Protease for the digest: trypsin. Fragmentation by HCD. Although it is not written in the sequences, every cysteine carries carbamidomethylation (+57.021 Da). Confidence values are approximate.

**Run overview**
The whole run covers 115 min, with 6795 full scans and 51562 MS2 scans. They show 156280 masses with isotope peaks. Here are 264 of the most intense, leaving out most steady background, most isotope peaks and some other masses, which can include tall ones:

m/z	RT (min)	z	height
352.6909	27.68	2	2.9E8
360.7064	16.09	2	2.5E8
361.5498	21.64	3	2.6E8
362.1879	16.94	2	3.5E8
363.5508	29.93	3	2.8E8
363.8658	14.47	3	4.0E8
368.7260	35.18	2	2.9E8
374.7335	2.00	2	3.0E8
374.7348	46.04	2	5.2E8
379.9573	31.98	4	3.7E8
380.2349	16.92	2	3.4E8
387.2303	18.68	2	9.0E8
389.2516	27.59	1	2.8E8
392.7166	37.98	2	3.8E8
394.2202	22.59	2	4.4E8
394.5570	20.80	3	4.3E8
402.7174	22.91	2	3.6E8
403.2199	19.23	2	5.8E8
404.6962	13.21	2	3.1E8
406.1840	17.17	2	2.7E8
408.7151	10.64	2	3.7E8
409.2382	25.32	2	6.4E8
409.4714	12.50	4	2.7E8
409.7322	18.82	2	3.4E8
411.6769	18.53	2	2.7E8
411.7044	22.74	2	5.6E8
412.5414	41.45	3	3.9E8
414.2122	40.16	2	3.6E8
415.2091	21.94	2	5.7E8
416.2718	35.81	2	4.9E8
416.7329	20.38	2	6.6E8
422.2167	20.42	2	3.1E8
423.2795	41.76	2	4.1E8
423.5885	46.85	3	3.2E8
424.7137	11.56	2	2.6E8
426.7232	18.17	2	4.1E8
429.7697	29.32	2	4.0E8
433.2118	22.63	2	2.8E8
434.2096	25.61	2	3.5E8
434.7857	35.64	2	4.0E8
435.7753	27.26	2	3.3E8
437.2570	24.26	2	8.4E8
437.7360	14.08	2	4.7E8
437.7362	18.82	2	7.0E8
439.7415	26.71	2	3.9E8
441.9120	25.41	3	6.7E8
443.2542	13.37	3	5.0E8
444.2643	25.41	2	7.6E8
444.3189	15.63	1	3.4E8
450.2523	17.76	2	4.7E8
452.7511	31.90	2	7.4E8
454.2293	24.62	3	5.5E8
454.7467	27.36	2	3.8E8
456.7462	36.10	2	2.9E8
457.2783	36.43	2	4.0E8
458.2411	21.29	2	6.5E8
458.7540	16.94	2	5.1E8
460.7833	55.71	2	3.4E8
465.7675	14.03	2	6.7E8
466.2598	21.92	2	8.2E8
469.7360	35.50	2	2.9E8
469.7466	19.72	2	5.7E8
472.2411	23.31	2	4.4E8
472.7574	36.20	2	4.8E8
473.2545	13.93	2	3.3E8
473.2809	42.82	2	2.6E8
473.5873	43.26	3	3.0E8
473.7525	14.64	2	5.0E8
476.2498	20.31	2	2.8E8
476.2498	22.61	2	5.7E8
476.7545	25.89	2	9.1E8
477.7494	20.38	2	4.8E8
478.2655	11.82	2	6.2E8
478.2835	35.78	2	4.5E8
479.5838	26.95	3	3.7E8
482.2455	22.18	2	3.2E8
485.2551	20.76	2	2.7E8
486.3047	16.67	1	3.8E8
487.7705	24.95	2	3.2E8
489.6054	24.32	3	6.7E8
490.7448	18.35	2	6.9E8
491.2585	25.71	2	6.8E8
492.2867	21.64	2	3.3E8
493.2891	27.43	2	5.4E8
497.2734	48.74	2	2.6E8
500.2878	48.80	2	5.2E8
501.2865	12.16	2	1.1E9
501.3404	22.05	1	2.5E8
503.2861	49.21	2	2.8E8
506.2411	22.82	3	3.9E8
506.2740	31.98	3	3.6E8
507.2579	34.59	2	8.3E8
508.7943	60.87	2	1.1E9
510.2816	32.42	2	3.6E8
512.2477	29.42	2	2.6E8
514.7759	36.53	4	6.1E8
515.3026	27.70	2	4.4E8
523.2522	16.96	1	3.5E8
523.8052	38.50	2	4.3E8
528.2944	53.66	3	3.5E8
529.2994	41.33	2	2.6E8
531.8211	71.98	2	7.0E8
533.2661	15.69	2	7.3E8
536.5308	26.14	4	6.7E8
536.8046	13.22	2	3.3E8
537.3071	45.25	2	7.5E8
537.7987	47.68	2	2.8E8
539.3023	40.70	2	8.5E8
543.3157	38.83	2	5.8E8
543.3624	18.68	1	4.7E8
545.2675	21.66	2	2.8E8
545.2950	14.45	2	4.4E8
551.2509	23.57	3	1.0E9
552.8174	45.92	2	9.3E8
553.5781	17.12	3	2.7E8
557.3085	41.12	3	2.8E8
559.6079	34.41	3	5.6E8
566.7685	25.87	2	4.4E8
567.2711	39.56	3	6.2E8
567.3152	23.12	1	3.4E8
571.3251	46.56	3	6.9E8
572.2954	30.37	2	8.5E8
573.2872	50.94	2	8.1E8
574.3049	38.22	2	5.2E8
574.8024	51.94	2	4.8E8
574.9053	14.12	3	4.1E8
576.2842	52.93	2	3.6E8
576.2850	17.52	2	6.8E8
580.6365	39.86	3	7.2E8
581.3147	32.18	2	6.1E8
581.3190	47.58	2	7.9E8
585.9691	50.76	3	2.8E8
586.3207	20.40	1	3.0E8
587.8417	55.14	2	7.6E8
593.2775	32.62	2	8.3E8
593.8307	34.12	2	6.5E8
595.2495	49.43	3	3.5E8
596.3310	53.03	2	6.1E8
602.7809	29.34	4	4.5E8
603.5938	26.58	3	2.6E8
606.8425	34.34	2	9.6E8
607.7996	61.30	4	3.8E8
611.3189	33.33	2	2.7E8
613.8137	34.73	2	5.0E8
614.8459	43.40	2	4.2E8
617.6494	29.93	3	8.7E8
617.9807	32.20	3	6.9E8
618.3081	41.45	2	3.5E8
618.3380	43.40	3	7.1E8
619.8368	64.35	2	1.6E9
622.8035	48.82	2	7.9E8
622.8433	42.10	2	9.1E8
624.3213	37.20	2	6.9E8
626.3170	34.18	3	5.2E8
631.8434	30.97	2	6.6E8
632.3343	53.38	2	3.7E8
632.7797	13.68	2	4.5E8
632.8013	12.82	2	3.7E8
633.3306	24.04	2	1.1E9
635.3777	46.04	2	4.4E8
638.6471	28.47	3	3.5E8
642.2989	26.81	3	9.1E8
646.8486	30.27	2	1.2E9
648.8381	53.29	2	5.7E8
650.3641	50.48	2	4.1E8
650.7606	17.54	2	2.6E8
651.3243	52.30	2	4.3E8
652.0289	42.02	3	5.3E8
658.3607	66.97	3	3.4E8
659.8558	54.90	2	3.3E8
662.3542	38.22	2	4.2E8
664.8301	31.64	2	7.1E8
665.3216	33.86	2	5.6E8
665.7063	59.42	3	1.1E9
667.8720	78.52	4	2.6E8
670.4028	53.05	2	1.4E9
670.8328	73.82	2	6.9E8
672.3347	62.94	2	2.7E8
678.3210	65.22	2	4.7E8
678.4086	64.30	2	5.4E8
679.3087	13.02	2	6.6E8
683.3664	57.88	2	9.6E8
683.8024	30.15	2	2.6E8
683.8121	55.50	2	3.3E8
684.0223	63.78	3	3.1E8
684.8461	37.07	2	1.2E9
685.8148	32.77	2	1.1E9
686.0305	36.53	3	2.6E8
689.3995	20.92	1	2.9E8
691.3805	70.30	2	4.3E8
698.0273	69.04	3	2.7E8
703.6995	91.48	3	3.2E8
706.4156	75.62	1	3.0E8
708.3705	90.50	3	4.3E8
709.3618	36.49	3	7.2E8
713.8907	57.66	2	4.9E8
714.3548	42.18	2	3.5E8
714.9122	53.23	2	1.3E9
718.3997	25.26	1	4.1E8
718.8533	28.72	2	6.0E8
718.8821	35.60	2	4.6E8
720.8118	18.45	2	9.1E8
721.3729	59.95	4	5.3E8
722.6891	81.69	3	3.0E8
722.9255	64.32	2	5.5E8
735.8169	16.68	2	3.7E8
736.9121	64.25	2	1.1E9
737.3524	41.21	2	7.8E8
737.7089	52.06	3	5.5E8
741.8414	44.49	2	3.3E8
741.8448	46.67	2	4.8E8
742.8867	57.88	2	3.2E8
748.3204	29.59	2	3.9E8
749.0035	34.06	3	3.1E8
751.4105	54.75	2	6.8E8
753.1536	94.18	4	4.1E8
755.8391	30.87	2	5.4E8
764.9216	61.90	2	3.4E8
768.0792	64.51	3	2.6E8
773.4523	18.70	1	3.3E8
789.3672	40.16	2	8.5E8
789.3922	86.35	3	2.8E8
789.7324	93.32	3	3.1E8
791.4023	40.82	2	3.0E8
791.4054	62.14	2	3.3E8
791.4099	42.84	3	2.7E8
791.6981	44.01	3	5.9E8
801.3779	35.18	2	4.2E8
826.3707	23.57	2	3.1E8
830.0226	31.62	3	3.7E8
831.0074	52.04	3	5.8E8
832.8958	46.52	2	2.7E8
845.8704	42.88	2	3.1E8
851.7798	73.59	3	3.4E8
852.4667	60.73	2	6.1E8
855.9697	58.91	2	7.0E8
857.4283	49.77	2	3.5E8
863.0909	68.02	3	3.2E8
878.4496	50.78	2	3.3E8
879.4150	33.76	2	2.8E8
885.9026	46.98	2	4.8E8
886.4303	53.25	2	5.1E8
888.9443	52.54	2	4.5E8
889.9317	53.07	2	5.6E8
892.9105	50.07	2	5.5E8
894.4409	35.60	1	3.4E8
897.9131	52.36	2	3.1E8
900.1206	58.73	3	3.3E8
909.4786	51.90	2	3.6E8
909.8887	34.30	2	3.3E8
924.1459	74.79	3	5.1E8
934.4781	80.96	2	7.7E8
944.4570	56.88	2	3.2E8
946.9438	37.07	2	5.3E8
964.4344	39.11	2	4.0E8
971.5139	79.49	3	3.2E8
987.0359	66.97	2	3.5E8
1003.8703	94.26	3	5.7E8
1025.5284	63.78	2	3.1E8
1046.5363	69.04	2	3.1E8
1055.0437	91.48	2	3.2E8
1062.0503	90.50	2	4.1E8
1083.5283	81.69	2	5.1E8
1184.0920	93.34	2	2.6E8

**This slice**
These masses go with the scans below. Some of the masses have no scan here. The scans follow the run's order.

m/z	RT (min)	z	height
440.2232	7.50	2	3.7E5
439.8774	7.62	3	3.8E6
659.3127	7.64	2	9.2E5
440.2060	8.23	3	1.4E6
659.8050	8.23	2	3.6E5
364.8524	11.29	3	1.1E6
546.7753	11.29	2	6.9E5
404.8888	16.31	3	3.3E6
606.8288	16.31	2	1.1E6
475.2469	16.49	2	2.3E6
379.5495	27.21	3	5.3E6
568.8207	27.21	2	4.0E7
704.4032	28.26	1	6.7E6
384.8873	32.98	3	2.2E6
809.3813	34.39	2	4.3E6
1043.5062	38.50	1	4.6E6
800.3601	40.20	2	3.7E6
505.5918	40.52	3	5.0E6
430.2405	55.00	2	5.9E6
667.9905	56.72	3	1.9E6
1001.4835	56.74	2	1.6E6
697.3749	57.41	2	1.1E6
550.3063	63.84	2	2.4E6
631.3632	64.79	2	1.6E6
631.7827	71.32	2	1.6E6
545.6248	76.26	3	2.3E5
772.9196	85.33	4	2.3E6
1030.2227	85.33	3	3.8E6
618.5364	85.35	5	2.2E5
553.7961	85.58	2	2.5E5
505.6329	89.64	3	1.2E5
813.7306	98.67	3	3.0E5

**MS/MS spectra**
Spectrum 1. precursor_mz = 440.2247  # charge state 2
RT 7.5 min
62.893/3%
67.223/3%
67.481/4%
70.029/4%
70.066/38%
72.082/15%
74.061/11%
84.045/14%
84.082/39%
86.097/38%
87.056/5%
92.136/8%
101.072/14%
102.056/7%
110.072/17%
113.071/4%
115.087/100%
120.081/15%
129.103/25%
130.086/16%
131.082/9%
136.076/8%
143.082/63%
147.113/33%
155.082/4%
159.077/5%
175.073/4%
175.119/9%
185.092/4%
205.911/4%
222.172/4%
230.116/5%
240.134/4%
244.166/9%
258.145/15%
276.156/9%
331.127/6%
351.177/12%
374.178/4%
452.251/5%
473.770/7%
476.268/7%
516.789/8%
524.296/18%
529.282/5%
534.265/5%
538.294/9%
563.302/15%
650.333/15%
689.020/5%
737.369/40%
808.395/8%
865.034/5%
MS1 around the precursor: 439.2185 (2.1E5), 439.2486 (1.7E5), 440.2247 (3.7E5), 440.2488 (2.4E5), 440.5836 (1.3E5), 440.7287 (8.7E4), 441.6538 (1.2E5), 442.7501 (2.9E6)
Best match: AASSSSLEK
Confidence: near certain
Fragment annotation: 84.045 -> immonium E-H2O, 84.082 -> immonium K-NH3, 86.097 -> immonium L/I, 102.056 -> immonium E, 115.087 -> a2, 129.103 -> y1-H2O, 130.086 -> y1-NH3, 131.082 -> int(AS-CO), 143.082 -> b2, 147.113 -> y1, 159.077 -> int(AS), 175.073 -> int(SS), 230.116 -> b3, 258.145 -> y2-H2O, 276.156 -> y2, 476.268 -> y4, 563.302 -> y5, 650.333 -> y6, 737.369 -> y7, 808.395 -> y8

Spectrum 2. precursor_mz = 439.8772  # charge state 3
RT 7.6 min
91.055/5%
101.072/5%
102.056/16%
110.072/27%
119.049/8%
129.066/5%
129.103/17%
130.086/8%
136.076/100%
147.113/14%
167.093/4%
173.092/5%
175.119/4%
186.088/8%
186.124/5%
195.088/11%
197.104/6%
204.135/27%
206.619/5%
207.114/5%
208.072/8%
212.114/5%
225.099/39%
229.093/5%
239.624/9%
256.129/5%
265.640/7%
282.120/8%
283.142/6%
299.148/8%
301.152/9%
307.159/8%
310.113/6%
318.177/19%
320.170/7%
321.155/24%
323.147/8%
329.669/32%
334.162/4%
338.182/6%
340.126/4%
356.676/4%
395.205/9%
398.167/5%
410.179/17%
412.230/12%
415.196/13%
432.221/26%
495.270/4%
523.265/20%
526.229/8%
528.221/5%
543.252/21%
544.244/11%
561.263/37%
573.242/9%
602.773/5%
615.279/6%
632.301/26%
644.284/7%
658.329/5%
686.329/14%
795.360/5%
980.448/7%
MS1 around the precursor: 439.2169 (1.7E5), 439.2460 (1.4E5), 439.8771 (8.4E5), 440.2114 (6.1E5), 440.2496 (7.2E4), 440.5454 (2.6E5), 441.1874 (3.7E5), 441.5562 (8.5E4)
Best match: ISHGQYAENNGK
Confidence: near certain
Fragment annotation: 101.072 -> immonium Q, 102.056 -> immonium E, 110.072 -> immonium H, 129.103 -> y1-H2O, 130.086 -> y1-NH3, 136.076 -> immonium Y, 147.113 -> y1, 167.093 -> int(HG-CO), 186.088 -> int(GQ), 186.124 -> y2-H2O, 195.088 -> int(HG), 197.104 -> int(SH-CO), 204.135 -> y2, 225.099 -> int(SH), 229.093 -> int(NN), 282.120 -> int(SHG), 301.152 -> y3-NH3, 318.177 -> y3, 320.170 -> b3-H2O, 323.147 -> int(HGQ), 338.182 -> b3, 395.205 -> b4, 410.179 -> int(SHGQ), 415.196 -> y4-NH3, 432.221 -> y4, 495.270 -> a5, 523.265 -> b5, 543.252 -> y5-H2O, 544.244 -> y5-NH3, 561.263 -> y5, 602.773 -> y11^2, 615.279 -> y6-NH3, 632.301 -> y6, 658.329 -> a6, 686.329 -> b6, 795.360 -> y7, 980.448 -> y9

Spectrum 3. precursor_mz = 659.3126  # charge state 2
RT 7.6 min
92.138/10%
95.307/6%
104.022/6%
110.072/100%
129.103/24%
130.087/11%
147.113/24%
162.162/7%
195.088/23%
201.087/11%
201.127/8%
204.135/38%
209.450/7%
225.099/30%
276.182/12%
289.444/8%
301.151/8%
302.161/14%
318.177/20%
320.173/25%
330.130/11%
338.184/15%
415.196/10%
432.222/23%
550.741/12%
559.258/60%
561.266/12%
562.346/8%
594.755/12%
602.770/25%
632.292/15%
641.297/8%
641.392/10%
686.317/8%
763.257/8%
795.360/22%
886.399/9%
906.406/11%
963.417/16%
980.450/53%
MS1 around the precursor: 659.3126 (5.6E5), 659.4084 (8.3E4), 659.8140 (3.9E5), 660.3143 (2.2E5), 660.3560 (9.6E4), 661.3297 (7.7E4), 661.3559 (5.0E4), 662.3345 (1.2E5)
The same neutral mass as scan 2, in a different charge state and at about the same time. Recurring here: that scan's y2, y3, y4, y5, y6, y7, y9 and y11^2.
Best match: ISHGQYAENNGK
Confidence: near certain
Fragment annotation: 110.072 -> immonium H, 129.103 -> y1-H2O, 130.087 -> y1-NH3, 147.113 -> y1, 195.088 -> int(HG), 201.087 -> int(AE), 201.127 -> b2, 204.135 -> y2, 225.099 -> int(SH), 301.151 -> y3-NH3, 318.177 -> y3, 320.173 -> b3-H2O, 338.184 -> b3, 415.196 -> y4-NH3, 432.222 -> y4, 550.741 -> y10-NH3^2, 559.258 -> y10^2, 561.266 -> y5, 602.770 -> y11^2, 632.292 -> y6, 686.317 -> b6, 795.360 -> y7, 886.399 -> b8, 906.406 -> y8-NH3, 963.417 -> y9-NH3, 980.450 -> y9

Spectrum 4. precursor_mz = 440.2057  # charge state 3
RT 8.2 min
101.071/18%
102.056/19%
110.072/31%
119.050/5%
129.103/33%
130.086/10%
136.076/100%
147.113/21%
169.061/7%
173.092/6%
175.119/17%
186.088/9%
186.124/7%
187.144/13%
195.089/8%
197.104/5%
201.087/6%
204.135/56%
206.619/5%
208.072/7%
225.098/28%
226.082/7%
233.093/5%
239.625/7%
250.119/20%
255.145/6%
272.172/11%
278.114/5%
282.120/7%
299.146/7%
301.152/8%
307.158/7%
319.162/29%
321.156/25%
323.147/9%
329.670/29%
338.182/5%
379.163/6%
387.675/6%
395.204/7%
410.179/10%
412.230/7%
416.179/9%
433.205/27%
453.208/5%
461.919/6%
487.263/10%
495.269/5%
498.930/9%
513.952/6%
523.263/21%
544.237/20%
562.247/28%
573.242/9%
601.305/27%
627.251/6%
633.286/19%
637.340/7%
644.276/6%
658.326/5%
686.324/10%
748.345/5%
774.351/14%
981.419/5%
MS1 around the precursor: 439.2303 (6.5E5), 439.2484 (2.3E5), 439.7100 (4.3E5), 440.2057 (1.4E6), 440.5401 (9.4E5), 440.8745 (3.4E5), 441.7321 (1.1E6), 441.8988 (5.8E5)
Against scan 3, the neutral mass is about 0.98 Da heavier. The peaks in common include scan 3's b3, b6, y1 and y2. Moved by the same mass: scan 3's y3 to 319.162, y4 to 433.205, y5 to 562.247, y6 to 633.286.
Best match: ISHGQYAENN[Deamidated]GK
Confidence: near certain
Fragment annotation: 101.071 -> immonium Q, 102.056 -> immonium E, 110.072 -> immonium H, 129.103 -> y1-H2O, 130.086 -> y1-NH3, 136.076 -> immonium Y, 147.113 -> y1, 173.092 -> int(AE-CO), 186.088 -> int(GQ), 186.124 -> y2-H2O, 195.089 -> int(HG), 197.104 -> int(SH-CO), 201.087 -> int(AE), 204.135 -> y2, 225.098 -> int(SH), 282.120 -> int(SHG), 301.152 -> y3-H2O, 319.162 -> y3, 323.147 -> int(HGQ), 338.182 -> b3, 395.204 -> b4, 410.179 -> int(SHGQ), 416.179 -> y4-NH3, 433.205 -> y4, 495.269 -> a5, 523.263 -> b5, 544.237 -> y5-H2O, 562.247 -> y5, 633.286 -> y6, 686.324 -> b6

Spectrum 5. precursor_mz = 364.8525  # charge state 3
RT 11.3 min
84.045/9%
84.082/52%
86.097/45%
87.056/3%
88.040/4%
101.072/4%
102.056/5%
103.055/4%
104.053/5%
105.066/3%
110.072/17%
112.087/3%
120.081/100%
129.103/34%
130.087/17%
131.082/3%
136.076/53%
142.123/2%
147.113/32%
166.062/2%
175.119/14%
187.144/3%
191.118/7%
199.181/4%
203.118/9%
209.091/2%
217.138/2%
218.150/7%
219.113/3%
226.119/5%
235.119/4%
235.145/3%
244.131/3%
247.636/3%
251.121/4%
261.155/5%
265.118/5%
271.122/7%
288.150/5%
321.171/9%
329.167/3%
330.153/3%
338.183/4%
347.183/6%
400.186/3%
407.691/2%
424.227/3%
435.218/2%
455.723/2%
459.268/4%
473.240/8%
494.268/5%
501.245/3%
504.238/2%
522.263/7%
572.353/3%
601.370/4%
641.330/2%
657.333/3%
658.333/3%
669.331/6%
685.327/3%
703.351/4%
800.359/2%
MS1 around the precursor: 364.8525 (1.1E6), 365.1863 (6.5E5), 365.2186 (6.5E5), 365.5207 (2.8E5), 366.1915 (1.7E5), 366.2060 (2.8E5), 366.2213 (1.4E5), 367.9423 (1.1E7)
Best match: FMRPHYNK
Confidence: near certain
Fragment annotation: 84.082 -> immonium K-NH3, 87.056 -> immonium N, 104.053 -> immonium M, 110.072 -> immonium H, 112.087 -> immonium R-NH3, 120.081 -> immonium F, 129.103 -> y1-H2O, 130.087 -> y1-NH3, 131.082 -> y2^2, 136.076 -> immonium Y, 147.113 -> y1, 235.119 -> int(PH), 244.131 -> y2-NH3, 251.121 -> a2, 261.155 -> y2, 288.150 -> int(MR), 407.691 -> b6-H2O^2, 435.218 -> b3, 473.240 -> y7^2, 522.263 -> int(MRPH), 658.333 -> y5, 669.331 -> b5

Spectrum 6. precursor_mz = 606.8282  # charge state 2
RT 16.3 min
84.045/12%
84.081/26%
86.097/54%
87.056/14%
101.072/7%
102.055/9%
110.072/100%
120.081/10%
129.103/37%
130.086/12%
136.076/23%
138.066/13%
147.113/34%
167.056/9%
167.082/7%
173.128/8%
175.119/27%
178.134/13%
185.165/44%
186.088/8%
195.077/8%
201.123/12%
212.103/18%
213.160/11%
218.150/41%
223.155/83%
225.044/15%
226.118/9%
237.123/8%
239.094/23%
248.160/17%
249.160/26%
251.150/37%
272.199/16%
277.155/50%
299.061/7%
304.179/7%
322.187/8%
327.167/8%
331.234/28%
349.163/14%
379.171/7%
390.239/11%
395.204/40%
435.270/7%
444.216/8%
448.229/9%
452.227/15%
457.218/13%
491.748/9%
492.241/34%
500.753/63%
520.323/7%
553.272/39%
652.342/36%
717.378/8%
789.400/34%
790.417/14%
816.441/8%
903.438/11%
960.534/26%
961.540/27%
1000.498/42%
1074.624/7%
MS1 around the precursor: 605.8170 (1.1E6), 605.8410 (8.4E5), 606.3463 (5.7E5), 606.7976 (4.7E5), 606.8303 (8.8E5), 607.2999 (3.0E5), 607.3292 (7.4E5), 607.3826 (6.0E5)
Best match: VLPNHVYNTR
Confidence: near certain
Fragment annotation: 86.097 -> immonium L/I, 87.056 -> immonium N, 110.072 -> immonium H, 136.076 -> immonium Y, 175.119 -> y1, 185.165 -> a2, 212.103 -> int(PN), 213.160 -> b2, 349.163 -> int(PNH), 395.204 -> y6^2, 448.229 -> int(PNHV), 452.227 -> y7^2, 491.748 -> y8-H2O^2, 492.241 -> y8-NH3^2, 500.753 -> y8^2, 553.272 -> y4, 652.342 -> y5, 789.400 -> y6, 903.438 -> y7, 1000.498 -> y8

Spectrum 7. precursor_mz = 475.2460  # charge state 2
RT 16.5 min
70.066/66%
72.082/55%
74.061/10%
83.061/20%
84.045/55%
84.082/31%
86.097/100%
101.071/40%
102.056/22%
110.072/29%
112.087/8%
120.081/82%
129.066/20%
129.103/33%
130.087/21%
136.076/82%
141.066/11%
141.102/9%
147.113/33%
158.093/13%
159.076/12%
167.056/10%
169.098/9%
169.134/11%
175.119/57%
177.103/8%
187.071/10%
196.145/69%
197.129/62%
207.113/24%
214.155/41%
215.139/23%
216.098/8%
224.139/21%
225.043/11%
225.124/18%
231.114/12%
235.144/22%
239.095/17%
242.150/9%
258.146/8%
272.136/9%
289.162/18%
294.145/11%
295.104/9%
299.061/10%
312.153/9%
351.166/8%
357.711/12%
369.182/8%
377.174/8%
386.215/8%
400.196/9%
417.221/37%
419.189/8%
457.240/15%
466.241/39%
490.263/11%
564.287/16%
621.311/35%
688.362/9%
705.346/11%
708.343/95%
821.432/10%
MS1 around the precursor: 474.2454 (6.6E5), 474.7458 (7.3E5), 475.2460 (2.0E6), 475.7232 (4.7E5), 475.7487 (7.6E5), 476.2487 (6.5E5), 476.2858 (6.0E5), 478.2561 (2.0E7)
Best match: QLSGFQNR
Confidence: near certain
Fragment annotation: 84.045 -> immonium Q-NH3, 86.097 -> immonium L/I, 101.071 -> a1, 112.087 -> immonium R-NH3, 120.081 -> immonium F, 158.093 -> y1-NH3, 175.119 -> y1, 214.155 -> a2, 224.139 -> b2-H2O, 225.124 -> b2-NH3, 242.150 -> b2, 258.146 -> int(LSG), 272.136 -> y2-NH3, 289.162 -> y2, 312.153 -> b3-NH3, 400.196 -> y3-NH3, 417.221 -> y3, 466.241 -> precursor-H2O^2, 564.287 -> y4, 621.311 -> y5, 708.343 -> y6, 821.432 -> y7

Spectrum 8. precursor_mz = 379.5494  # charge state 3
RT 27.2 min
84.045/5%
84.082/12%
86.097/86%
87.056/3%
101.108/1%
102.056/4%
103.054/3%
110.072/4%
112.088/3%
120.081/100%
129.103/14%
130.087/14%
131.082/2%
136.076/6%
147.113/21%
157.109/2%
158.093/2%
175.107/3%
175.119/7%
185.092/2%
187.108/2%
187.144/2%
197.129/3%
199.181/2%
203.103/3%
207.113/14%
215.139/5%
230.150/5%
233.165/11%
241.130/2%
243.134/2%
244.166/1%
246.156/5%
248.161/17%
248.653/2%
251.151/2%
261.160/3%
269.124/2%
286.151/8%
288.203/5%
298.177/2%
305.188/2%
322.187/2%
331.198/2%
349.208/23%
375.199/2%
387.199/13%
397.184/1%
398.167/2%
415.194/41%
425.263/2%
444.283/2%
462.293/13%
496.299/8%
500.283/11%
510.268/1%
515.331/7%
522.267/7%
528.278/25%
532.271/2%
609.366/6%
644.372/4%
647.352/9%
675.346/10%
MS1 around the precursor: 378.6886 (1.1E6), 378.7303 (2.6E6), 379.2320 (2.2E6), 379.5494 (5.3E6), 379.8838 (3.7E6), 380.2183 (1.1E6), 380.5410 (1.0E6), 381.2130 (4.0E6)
Best match: REELFITTK
Confidence: near certain
Fragment annotation: 84.045 -> immonium E-H2O, 84.082 -> immonium K-NH3, 86.097 -> immonium L/I, 101.108 -> immonium K, 102.056 -> immonium E, 112.088 -> immonium R-NH3, 120.081 -> immonium F, 129.103 -> y1-H2O, 130.087 -> y1-NH3, 147.113 -> y1, 175.107 -> y3^2, 185.092 -> int(TT-H2O), 187.144 -> int(IT-CO), 197.129 -> int(IT-H2O), 203.103 -> int(TT), 215.139 -> int(IT), 230.150 -> y2-H2O, 233.165 -> int(LF-CO), 243.134 -> int(EL), 248.161 -> y2, 261.160 -> int(LF), 269.124 -> b2-NH3, 286.151 -> b2, 305.188 -> y5^2, 331.198 -> y3-H2O, 349.208 -> y3, 387.199 -> a3, 397.184 -> b3-H2O, 398.167 -> b3-NH3, 415.194 -> b3, 444.283 -> y4-H2O, 462.293 -> y4, 500.283 -> a4, 510.268 -> b4-H2O, 528.278 -> b4, 609.366 -> y5, 647.352 -> a5, 675.346 -> b5

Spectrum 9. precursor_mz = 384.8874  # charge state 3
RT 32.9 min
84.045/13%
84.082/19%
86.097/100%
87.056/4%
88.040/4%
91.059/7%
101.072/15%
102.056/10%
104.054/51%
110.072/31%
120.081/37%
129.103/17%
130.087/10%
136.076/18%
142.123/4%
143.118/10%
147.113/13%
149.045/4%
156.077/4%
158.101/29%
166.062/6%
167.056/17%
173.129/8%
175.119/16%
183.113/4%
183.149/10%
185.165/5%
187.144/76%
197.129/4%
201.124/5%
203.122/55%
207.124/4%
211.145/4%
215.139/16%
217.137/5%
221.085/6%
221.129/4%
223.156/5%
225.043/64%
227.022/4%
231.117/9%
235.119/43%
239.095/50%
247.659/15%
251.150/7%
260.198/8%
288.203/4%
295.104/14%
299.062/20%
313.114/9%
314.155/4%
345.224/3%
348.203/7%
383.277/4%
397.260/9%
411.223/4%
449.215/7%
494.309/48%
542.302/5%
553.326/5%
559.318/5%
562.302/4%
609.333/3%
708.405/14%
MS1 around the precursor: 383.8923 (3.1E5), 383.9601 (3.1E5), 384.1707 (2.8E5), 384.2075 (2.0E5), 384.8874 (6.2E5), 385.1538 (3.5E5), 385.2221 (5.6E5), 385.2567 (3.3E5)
Best match: MVTIVDPHIK
Confidence: near certain
Fragment annotation: 84.082 -> immonium K-NH3, 86.097 -> immonium L/I, 88.040 -> immonium D, 104.054 -> immonium M, 110.072 -> immonium H, 129.103 -> y1-H2O, 130.087 -> y1-NH3, 147.113 -> y1, 203.122 -> a2, 231.117 -> b2, 247.659 -> y4^2, 260.198 -> y2, 314.155 -> b3-H2O, 348.203 -> int(PHI), 397.260 -> y3, 449.215 -> int(VDPH), 494.309 -> y4, 609.333 -> y5, 708.405 -> y6

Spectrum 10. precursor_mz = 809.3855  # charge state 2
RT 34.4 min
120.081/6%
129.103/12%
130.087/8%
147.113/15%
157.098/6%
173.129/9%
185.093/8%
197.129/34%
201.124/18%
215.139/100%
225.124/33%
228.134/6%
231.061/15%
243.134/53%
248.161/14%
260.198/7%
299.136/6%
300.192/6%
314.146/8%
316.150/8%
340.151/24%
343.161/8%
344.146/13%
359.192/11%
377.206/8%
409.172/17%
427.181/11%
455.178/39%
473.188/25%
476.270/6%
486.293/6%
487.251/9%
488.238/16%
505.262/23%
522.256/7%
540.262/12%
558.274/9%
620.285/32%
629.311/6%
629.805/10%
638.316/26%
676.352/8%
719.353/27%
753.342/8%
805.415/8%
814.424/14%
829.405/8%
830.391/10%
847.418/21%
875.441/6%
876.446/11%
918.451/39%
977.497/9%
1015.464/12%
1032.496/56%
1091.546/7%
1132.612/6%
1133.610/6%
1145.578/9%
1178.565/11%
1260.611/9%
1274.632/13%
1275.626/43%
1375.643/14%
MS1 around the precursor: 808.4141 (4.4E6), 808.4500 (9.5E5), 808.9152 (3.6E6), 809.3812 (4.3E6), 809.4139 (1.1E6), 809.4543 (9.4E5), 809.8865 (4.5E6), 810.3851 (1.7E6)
Best match: ELDDINAQVDQETK
Confidence: near certain
Fragment annotation: 129.103 -> y1-H2O, 130.087 -> y1-NH3, 147.113 -> y1, 215.139 -> a2, 225.124 -> b2-H2O, 228.134 -> int(IN), 231.061 -> int(DD), 243.134 -> b2, 248.161 -> y2, 314.146 -> int(NAQ), 340.151 -> b3-H2O, 343.161 -> int(DIN), 344.146 -> int(LDD), 359.192 -> y3-H2O, 377.206 -> y3, 455.178 -> b4-H2O, 473.188 -> b4, 487.251 -> y4-H2O, 488.238 -> y4-NH3, 505.262 -> y4, 620.285 -> y5, 719.353 -> y6, 753.342 -> b7-H2O, 829.405 -> y7-H2O, 830.391 -> y7-NH3, 847.418 -> y7, 918.451 -> y8, 1015.464 -> y9-NH3, 1032.496 -> y9, 1145.578 -> y10, 1260.611 -> y11, 1375.643 -> y12

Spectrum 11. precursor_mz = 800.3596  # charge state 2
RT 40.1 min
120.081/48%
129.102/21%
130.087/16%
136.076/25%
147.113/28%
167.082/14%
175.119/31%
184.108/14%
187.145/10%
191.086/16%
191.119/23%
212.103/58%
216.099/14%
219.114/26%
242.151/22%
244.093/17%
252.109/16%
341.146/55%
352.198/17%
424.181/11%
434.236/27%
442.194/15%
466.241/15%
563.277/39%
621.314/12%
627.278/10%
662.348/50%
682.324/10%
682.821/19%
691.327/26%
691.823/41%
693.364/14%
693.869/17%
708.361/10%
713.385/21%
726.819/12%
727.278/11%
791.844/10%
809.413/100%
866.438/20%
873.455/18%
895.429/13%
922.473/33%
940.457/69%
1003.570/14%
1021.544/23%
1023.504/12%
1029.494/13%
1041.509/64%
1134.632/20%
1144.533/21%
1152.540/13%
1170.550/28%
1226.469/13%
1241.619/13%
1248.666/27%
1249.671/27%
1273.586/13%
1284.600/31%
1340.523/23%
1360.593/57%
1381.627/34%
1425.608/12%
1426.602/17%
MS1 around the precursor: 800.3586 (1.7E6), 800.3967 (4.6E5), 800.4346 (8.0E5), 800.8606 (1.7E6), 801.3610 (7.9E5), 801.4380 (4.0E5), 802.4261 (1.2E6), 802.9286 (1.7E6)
Best match: MSPNETMFVESTAR
Confidence: near certain
Fragment annotation: 120.081 -> immonium F, 175.119 -> y1, 184.108 -> int(PN-CO), 191.086 -> a2, 212.103 -> int(PN), 216.099 -> int(NE-CO), 244.093 -> int(NE), 341.146 -> int(PNE), 434.236 -> y4, 442.194 -> int(PNET), 563.277 -> y5, 662.348 -> y6, 682.324 -> y12-H2O^2, 682.821 -> y12-NH3^2, 691.327 -> y12^2, 691.823 -> y12^2+i, 791.844 -> precursor-NH3^2, 809.413 -> y7, 940.457 -> y8, 1023.504 -> y9-H2O, 1041.509 -> y9, 1152.540 -> y10-H2O, 1170.550 -> y10, 1284.600 -> y11, 1381.627 -> y12, 1425.608 -> b13, 1426.602 -> b13+i

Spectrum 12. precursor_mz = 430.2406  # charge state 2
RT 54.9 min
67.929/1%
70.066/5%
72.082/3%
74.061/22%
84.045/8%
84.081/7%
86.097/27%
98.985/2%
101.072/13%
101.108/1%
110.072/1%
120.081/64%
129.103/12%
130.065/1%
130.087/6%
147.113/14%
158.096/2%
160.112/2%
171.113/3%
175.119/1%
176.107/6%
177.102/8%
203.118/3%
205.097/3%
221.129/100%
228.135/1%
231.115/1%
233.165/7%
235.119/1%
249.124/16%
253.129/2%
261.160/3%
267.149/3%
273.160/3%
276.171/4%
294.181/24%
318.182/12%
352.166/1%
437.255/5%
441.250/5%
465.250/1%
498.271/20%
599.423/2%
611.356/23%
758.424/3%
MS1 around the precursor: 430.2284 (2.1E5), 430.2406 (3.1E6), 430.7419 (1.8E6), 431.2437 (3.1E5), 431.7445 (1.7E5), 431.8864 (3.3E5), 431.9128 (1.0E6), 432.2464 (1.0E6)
Best match: TFIGFFK
Confidence: near certain
Fragment annotation: 74.061 -> a1, 84.081 -> immonium K-NH3, 86.097 -> immonium L/I, 101.108 -> immonium K, 120.081 -> immonium F, 129.103 -> y1-H2O, 130.087 -> y1-NH3, 147.113 -> y1, 171.113 -> int(IG), 177.102 -> int(GF-CO), 205.097 -> int(GF), 221.129 -> a2, 231.115 -> b2-H2O, 233.165 -> int(FI-CO), 249.124 -> b2, 261.160 -> int(FI), 276.171 -> y2-H2O, 294.181 -> y2, 318.182 -> int(FIG), 352.166 -> int(GFF), 441.250 -> y3, 465.250 -> int(FIGF), 498.271 -> y4, 611.356 -> y5, 758.424 -> y6

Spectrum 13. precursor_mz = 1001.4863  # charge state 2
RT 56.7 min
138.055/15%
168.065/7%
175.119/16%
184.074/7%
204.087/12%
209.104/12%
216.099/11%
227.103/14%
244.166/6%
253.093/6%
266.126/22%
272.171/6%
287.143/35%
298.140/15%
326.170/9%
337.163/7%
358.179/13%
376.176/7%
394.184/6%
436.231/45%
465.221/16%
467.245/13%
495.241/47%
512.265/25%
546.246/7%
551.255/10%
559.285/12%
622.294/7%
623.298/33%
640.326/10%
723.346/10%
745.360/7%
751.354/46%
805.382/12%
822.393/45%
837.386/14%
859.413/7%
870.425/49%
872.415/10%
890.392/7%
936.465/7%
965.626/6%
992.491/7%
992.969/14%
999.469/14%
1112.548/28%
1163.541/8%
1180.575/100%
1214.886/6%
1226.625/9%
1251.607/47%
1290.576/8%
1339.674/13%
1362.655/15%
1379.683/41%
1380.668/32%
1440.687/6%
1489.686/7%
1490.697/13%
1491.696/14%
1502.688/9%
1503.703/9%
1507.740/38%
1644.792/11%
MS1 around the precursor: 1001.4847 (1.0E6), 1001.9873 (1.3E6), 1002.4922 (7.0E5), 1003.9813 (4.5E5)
Best match: [Acetyl]-MLAHQQAPFVNTADFNR
Confidence: near certain
Fragment annotation: 175.119 -> y1, 209.104 -> int(AH), 216.099 -> int(NT), 266.126 -> int(HQ), 287.143 -> b2, 337.163 -> int(AHQ), 358.179 -> b3, 394.184 -> int(HQQ), 436.231 -> y3, 465.221 -> int(AHQQ), 467.245 -> a4, 495.241 -> b4, 551.255 -> y4, 559.285 -> int(PFVNT), 622.294 -> y5, 623.298 -> b5, 640.326 -> b11^2, 723.346 -> y6, 745.360 -> y13-H2O^2, 751.354 -> b6, 822.393 -> b7, 837.386 -> y7, 936.465 -> y8, 992.491 -> precursor-H2O^2, 992.969 -> precursor-NH3^2, 1163.541 -> y10-NH3, 1180.575 -> y10, 1251.607 -> y11, 1362.655 -> b12-H2O, 1379.683 -> y12, 1380.668 -> b12, 1490.697 -> y13-NH3, 1491.696 -> y13-NH3+i, 1507.740 -> y13, 1644.792 -> y14

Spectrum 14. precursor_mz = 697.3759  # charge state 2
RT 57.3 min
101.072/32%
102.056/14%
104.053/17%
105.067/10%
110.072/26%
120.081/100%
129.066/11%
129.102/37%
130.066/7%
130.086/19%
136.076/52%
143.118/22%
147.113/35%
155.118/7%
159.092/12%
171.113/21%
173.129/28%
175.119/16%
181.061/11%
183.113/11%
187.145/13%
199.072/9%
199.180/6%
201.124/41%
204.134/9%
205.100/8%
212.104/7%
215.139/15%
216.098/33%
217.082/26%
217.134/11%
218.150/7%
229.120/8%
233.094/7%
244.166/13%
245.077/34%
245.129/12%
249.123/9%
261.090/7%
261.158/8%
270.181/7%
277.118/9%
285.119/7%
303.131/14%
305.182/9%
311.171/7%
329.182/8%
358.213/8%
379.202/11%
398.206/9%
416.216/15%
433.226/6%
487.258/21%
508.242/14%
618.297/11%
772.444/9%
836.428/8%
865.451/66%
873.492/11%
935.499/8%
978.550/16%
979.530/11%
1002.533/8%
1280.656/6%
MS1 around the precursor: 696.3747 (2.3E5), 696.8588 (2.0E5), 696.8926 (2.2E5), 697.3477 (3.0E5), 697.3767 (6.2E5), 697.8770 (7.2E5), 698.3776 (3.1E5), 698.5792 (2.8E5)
Best match: ISSQLPFIEMTK
Confidence: near certain
Fragment annotation: 101.072 -> immonium Q, 102.056 -> immonium E, 104.053 -> immonium M, 120.081 -> immonium F, 129.102 -> y1-H2O, 130.086 -> y1-NH3, 147.113 -> y1, 173.129 -> a2, 183.113 -> b2-H2O, 201.124 -> b2, 285.119 -> int(SSQ-H2O), 303.131 -> int(SSQ), 311.171 -> int(SQL-H2O), 329.182 -> int(SQL), 358.213 -> int(LPF), 379.202 -> y3, 398.206 -> b4-H2O, 416.216 -> b4, 433.226 -> y7^2, 487.258 -> int(PFIE), 508.242 -> y4, 618.297 -> int(PFIEM), 865.451 -> y7, 1280.656 -> y11

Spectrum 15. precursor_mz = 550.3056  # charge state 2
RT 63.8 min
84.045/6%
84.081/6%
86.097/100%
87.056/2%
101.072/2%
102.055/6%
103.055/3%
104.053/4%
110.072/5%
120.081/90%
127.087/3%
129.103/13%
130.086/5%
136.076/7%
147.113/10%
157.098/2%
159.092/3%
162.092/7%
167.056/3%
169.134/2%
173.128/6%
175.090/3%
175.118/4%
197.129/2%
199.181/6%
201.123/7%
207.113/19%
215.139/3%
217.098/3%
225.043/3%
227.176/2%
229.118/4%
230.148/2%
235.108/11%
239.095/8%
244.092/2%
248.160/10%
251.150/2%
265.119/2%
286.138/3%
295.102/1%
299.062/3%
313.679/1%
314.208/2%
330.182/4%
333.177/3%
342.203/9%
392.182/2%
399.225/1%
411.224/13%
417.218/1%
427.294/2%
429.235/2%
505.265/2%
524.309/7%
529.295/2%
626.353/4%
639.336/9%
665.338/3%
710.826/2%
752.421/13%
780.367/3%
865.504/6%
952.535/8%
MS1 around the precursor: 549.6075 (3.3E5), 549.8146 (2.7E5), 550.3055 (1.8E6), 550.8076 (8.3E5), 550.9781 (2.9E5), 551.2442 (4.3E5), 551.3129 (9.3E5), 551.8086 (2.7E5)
Best match: FSILDIYTK
Confidence: near certain
Fragment annotation: 84.081 -> immonium K-NH3, 86.097 -> immonium L/I, 120.081 -> immonium F, 129.103 -> y1-H2O, 130.086 -> y1-NH3, 136.076 -> immonium Y, 147.113 -> y1, 173.128 -> int(SI-CO), 199.181 -> int(IL-CO), 201.123 -> int(SI), 207.113 -> a2, 217.098 -> b2-H2O, 227.176 -> int(IL), 229.118 -> int(LD), 230.148 -> y2-H2O, 235.108 -> b2, 248.160 -> y2, 265.119 -> int(YT), 314.208 -> int(SIL), 330.182 -> b3-H2O, 342.203 -> int(ILD), 392.182 -> int(DIY), 411.224 -> y3, 429.235 -> int(SILD), 505.265 -> int(LDIY), 524.309 -> y4, 639.336 -> y5, 752.421 -> y6, 865.504 -> y7, 952.535 -> y8

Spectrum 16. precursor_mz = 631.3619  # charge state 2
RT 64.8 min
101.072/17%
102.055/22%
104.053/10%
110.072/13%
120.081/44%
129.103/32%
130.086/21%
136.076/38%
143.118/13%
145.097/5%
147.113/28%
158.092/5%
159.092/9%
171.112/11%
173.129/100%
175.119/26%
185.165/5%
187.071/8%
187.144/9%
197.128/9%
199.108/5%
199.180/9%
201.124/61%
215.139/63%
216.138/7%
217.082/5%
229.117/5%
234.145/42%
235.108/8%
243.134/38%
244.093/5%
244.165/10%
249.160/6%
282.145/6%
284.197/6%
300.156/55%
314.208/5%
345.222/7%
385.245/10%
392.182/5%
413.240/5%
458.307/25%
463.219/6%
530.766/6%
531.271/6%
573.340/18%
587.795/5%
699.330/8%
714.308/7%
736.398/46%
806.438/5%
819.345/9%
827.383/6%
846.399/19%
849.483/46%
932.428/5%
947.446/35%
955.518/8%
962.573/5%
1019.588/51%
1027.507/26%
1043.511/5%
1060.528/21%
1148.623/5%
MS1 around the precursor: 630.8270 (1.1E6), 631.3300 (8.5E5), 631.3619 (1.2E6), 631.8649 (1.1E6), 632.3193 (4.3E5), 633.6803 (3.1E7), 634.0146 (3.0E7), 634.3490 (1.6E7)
Best match: LEGLLYDLAVR
Confidence: near certain
Fragment annotation: 102.055 -> immonium E, 136.076 -> immonium Y, 158.092 -> y1-NH3, 175.119 -> y1, 215.139 -> a2, 243.134 -> b2, 282.145 -> b3-H2O, 284.197 -> int(GLL), 300.156 -> b3, 345.222 -> y3, 385.245 -> a4, 392.182 -> int(LYD), 413.240 -> b4, 458.307 -> y4, 463.219 -> int(YDLA), 573.340 -> y5, 736.398 -> y6, 849.483 -> y7, 962.573 -> y8, 1019.588 -> y9, 1148.623 -> y10

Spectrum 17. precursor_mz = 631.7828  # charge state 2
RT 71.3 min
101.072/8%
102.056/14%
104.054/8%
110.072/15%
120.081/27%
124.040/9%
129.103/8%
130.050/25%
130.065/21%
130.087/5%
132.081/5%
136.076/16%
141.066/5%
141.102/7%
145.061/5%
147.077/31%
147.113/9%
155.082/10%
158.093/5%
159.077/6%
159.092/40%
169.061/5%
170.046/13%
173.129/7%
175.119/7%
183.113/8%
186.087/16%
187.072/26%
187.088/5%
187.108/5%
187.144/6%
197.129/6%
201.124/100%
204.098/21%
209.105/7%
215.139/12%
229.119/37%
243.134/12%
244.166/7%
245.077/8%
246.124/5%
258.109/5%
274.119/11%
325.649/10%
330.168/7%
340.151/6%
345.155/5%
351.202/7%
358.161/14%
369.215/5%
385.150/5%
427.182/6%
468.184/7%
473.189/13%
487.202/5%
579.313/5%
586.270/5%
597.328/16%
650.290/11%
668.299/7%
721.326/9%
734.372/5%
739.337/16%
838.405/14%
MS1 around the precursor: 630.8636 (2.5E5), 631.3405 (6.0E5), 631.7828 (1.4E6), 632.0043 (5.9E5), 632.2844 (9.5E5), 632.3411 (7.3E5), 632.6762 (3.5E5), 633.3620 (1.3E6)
Best match: DLEDLESWANA
Confidence: near certain
Fragment annotation: 102.056 -> immonium E, 159.092 -> immonium W, 186.087 -> y2-H2O, 187.072 -> y2-NH3, 201.124 -> a2, 204.098 -> y2, 229.119 -> b2, 258.109 -> y3-NH3, 330.168 -> a3, 340.151 -> b3-H2O, 345.155 -> int(SWA), 358.161 -> b3, 473.189 -> b4, 487.202 -> int(EDLE), 586.270 -> b5
Further peaks fit a co-eluting peptide: HADGSISAVPGLTLDISLQ [z=3] - 147.077 -> y1, 209.105 -> b2, 468.184 -> b5, 668.299 -> b7, 739.337 -> b8, 838.405 -> b9

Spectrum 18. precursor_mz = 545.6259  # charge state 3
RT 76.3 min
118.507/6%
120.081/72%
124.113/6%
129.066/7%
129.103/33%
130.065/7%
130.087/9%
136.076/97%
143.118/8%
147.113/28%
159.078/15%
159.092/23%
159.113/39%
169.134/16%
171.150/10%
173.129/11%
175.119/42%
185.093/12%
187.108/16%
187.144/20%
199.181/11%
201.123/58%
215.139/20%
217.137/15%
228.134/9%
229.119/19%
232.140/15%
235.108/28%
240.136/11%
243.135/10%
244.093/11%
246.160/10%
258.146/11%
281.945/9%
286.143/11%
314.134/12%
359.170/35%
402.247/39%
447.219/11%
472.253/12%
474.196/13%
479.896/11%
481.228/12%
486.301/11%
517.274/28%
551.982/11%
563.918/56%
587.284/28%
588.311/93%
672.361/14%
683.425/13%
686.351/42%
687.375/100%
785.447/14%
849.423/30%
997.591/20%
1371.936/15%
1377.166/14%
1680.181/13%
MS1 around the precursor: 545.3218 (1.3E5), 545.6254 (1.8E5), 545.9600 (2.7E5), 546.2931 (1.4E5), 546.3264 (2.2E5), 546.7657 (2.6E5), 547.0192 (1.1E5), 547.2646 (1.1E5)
Best match: DPNFLVYVVADQVR
Confidence: near certain
Fragment annotation: 120.081 -> immonium F, 136.076 -> immonium Y, 175.119 -> y1, 185.093 -> a2, 228.134 -> int(QV), 244.093 -> int(DQ), 286.143 -> y5-NH3^2, 359.170 -> int(PNF), 402.247 -> y3, 472.253 -> int(PNFL), 474.196 -> b4, 517.274 -> y4, 587.284 -> b5, 588.311 -> y5, 686.351 -> b6, 687.375 -> y6, 849.423 -> b7

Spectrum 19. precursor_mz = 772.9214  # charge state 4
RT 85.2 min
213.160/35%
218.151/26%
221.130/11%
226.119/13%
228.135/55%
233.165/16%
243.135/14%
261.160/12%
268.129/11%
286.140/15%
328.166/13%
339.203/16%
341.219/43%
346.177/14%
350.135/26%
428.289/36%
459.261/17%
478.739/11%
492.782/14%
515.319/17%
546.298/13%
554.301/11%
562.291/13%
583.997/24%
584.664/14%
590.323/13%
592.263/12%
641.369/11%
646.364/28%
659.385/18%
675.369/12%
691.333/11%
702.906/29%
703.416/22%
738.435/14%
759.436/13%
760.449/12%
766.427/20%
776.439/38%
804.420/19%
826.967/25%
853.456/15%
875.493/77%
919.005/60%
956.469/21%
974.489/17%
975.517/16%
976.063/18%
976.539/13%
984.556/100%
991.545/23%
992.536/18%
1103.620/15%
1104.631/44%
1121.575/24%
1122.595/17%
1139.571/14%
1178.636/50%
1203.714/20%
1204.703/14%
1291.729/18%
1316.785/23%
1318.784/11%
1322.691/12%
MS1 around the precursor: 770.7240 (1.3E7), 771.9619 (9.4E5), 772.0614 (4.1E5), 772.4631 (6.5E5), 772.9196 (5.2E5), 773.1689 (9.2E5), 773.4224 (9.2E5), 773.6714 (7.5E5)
Best match: LVGEYLESTFISPTFLIGHPQIMSPLAK
Confidence: near certain
Fragment annotation: 213.160 -> b2, 218.151 -> y2, 226.119 -> int(PQ), 233.165 -> int(FI-CO), 243.135 -> int(LE), 261.160 -> int(FI), 268.129 -> int(VGE-H2O), 286.140 -> int(VGE), 328.166 -> int(PTF-H2O), 339.203 -> int(PQI), 346.177 -> int(PTF), 350.135 -> int(GEY), 428.289 -> y4, 459.261 -> int(PTFL), 492.782 -> y9^2, 515.319 -> y5, 562.291 -> b5, 583.997 -> y16^3, 646.364 -> y6, 675.369 -> b6, 702.906 -> y13^2, 759.436 -> y7, 776.439 -> y14^2, 804.420 -> b7, 826.967 -> y15^2, 875.493 -> y16^2, 919.005 -> y17^2, 974.489 -> b9-H2O, 984.556 -> y9, 992.536 -> y27^3, 1103.620 -> y10-H2O, 1139.571 -> b10, 1178.636 -> y11, 1291.729 -> y12, 1322.691 -> b24-NH3^2

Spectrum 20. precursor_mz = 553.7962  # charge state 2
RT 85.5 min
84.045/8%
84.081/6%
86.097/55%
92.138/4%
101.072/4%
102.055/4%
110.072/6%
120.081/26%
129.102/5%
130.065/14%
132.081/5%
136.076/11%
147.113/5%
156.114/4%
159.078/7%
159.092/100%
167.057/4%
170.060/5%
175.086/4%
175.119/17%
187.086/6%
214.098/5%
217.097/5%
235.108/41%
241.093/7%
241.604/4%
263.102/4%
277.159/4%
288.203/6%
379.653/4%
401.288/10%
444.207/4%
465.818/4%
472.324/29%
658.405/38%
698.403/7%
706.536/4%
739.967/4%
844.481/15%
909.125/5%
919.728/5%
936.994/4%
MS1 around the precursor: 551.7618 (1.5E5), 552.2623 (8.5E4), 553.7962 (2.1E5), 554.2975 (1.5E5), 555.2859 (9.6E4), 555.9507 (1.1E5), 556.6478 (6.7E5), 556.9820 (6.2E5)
Best match: DFWWALLR
Confidence: near certain
Fragment annotation: 86.097 -> immonium L/I, 120.081 -> immonium F, 159.092 -> immonium W, 175.119 -> y1, 235.108 -> a2, 263.102 -> b2, 288.203 -> y2, 401.288 -> y3, 472.324 -> y4, 658.405 -> y5, 844.481 -> y6

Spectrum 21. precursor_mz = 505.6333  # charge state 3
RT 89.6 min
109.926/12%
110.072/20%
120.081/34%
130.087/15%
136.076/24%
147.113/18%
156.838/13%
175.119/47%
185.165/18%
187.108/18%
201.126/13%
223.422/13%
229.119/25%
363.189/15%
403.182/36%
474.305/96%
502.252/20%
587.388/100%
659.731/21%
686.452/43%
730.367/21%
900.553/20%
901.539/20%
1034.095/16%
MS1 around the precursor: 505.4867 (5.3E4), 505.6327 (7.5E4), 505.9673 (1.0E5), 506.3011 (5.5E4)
Best match: VSSEVIDVVLSVIR
Confidence: near certain
Fragment annotation: 175.119 -> y1, 187.108 -> b2, 201.126 -> int(LS), 229.119 -> int(EV), 403.182 -> b4, 474.305 -> y4, 502.252 -> b5, 587.388 -> y5, 686.452 -> y6, 730.367 -> b7, 900.553 -> y8

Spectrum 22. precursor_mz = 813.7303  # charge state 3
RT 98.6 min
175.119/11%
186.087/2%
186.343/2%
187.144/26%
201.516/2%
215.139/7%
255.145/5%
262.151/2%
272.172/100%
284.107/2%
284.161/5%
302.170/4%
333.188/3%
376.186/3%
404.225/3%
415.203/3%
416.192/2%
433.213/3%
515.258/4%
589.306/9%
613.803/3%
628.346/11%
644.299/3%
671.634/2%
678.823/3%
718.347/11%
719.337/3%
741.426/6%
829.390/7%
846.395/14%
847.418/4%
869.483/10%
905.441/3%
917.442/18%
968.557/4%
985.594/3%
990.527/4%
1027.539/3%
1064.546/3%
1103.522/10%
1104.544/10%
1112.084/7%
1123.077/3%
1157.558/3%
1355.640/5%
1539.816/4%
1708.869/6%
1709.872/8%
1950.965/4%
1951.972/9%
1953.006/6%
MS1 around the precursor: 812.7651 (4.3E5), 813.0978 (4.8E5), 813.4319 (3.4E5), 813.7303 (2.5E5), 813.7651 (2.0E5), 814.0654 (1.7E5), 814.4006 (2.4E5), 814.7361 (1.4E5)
Best match: STIMTQWIDFLWAQENAAASR
Confidence: near certain
Fragment annotation: 175.119 -> y1, 262.151 -> y2, 284.161 -> b3-H2O, 302.170 -> b3, 333.188 -> y3, 376.186 -> int(IDF), 404.225 -> y4, 415.203 -> b4-H2O, 416.192 -> int(TQW), 433.213 -> b4, 589.306 -> y6, 718.347 -> y7, 917.442 -> y9, 1103.522 -> y10

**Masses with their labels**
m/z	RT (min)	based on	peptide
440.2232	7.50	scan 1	AASSSSLEK
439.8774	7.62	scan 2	ISHGQYAENNGK
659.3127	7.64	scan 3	ISHGQYAENNGK
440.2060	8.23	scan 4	ISHGQYAENN[Deamidated]GK
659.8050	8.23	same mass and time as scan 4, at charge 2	ISHGQYAENN[Deamidated]GK
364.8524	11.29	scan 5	FMRPHYNK
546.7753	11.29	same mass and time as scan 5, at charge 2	FMRPHYNK
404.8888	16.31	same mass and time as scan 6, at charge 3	VLPNHVYNTR
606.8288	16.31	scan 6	VLPNHVYNTR
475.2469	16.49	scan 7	QLSGFQNR
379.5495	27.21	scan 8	REELFITTK
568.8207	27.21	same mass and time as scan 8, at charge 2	REELFITTK
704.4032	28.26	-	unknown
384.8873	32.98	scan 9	MVTIVDPHIK
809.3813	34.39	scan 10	ELDDINAQVDQETK
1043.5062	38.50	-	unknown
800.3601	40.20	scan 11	MSPNETMFVESTAR
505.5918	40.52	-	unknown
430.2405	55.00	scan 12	TFIGFFK
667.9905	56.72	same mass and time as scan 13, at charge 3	[Acetyl]-MLAHQQAPFVNTADFNR
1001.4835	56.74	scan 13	[Acetyl]-MLAHQQAPFVNTADFNR
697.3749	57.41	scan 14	ISSQLPFIEMTK
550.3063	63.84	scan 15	FSILDIYTK
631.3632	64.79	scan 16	LEGLLYDLAVR
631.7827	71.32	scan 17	DLEDLESWANA
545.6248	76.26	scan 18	DPNFLVYVVADQVR
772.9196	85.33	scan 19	LVGEYLESTFISPTFLIGHPQIMSPLAK
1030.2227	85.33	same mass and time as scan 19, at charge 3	LVGEYLESTFISPTFLIGHPQIMSPLAK
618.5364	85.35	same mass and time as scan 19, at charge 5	LVGEYLESTFISPTFLIGHPQIMSPLAK
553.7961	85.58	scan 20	DFWWALLR
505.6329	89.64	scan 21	VSSEVIDVVLSVIR
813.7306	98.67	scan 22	STIMTQWIDFLWAQENAAASR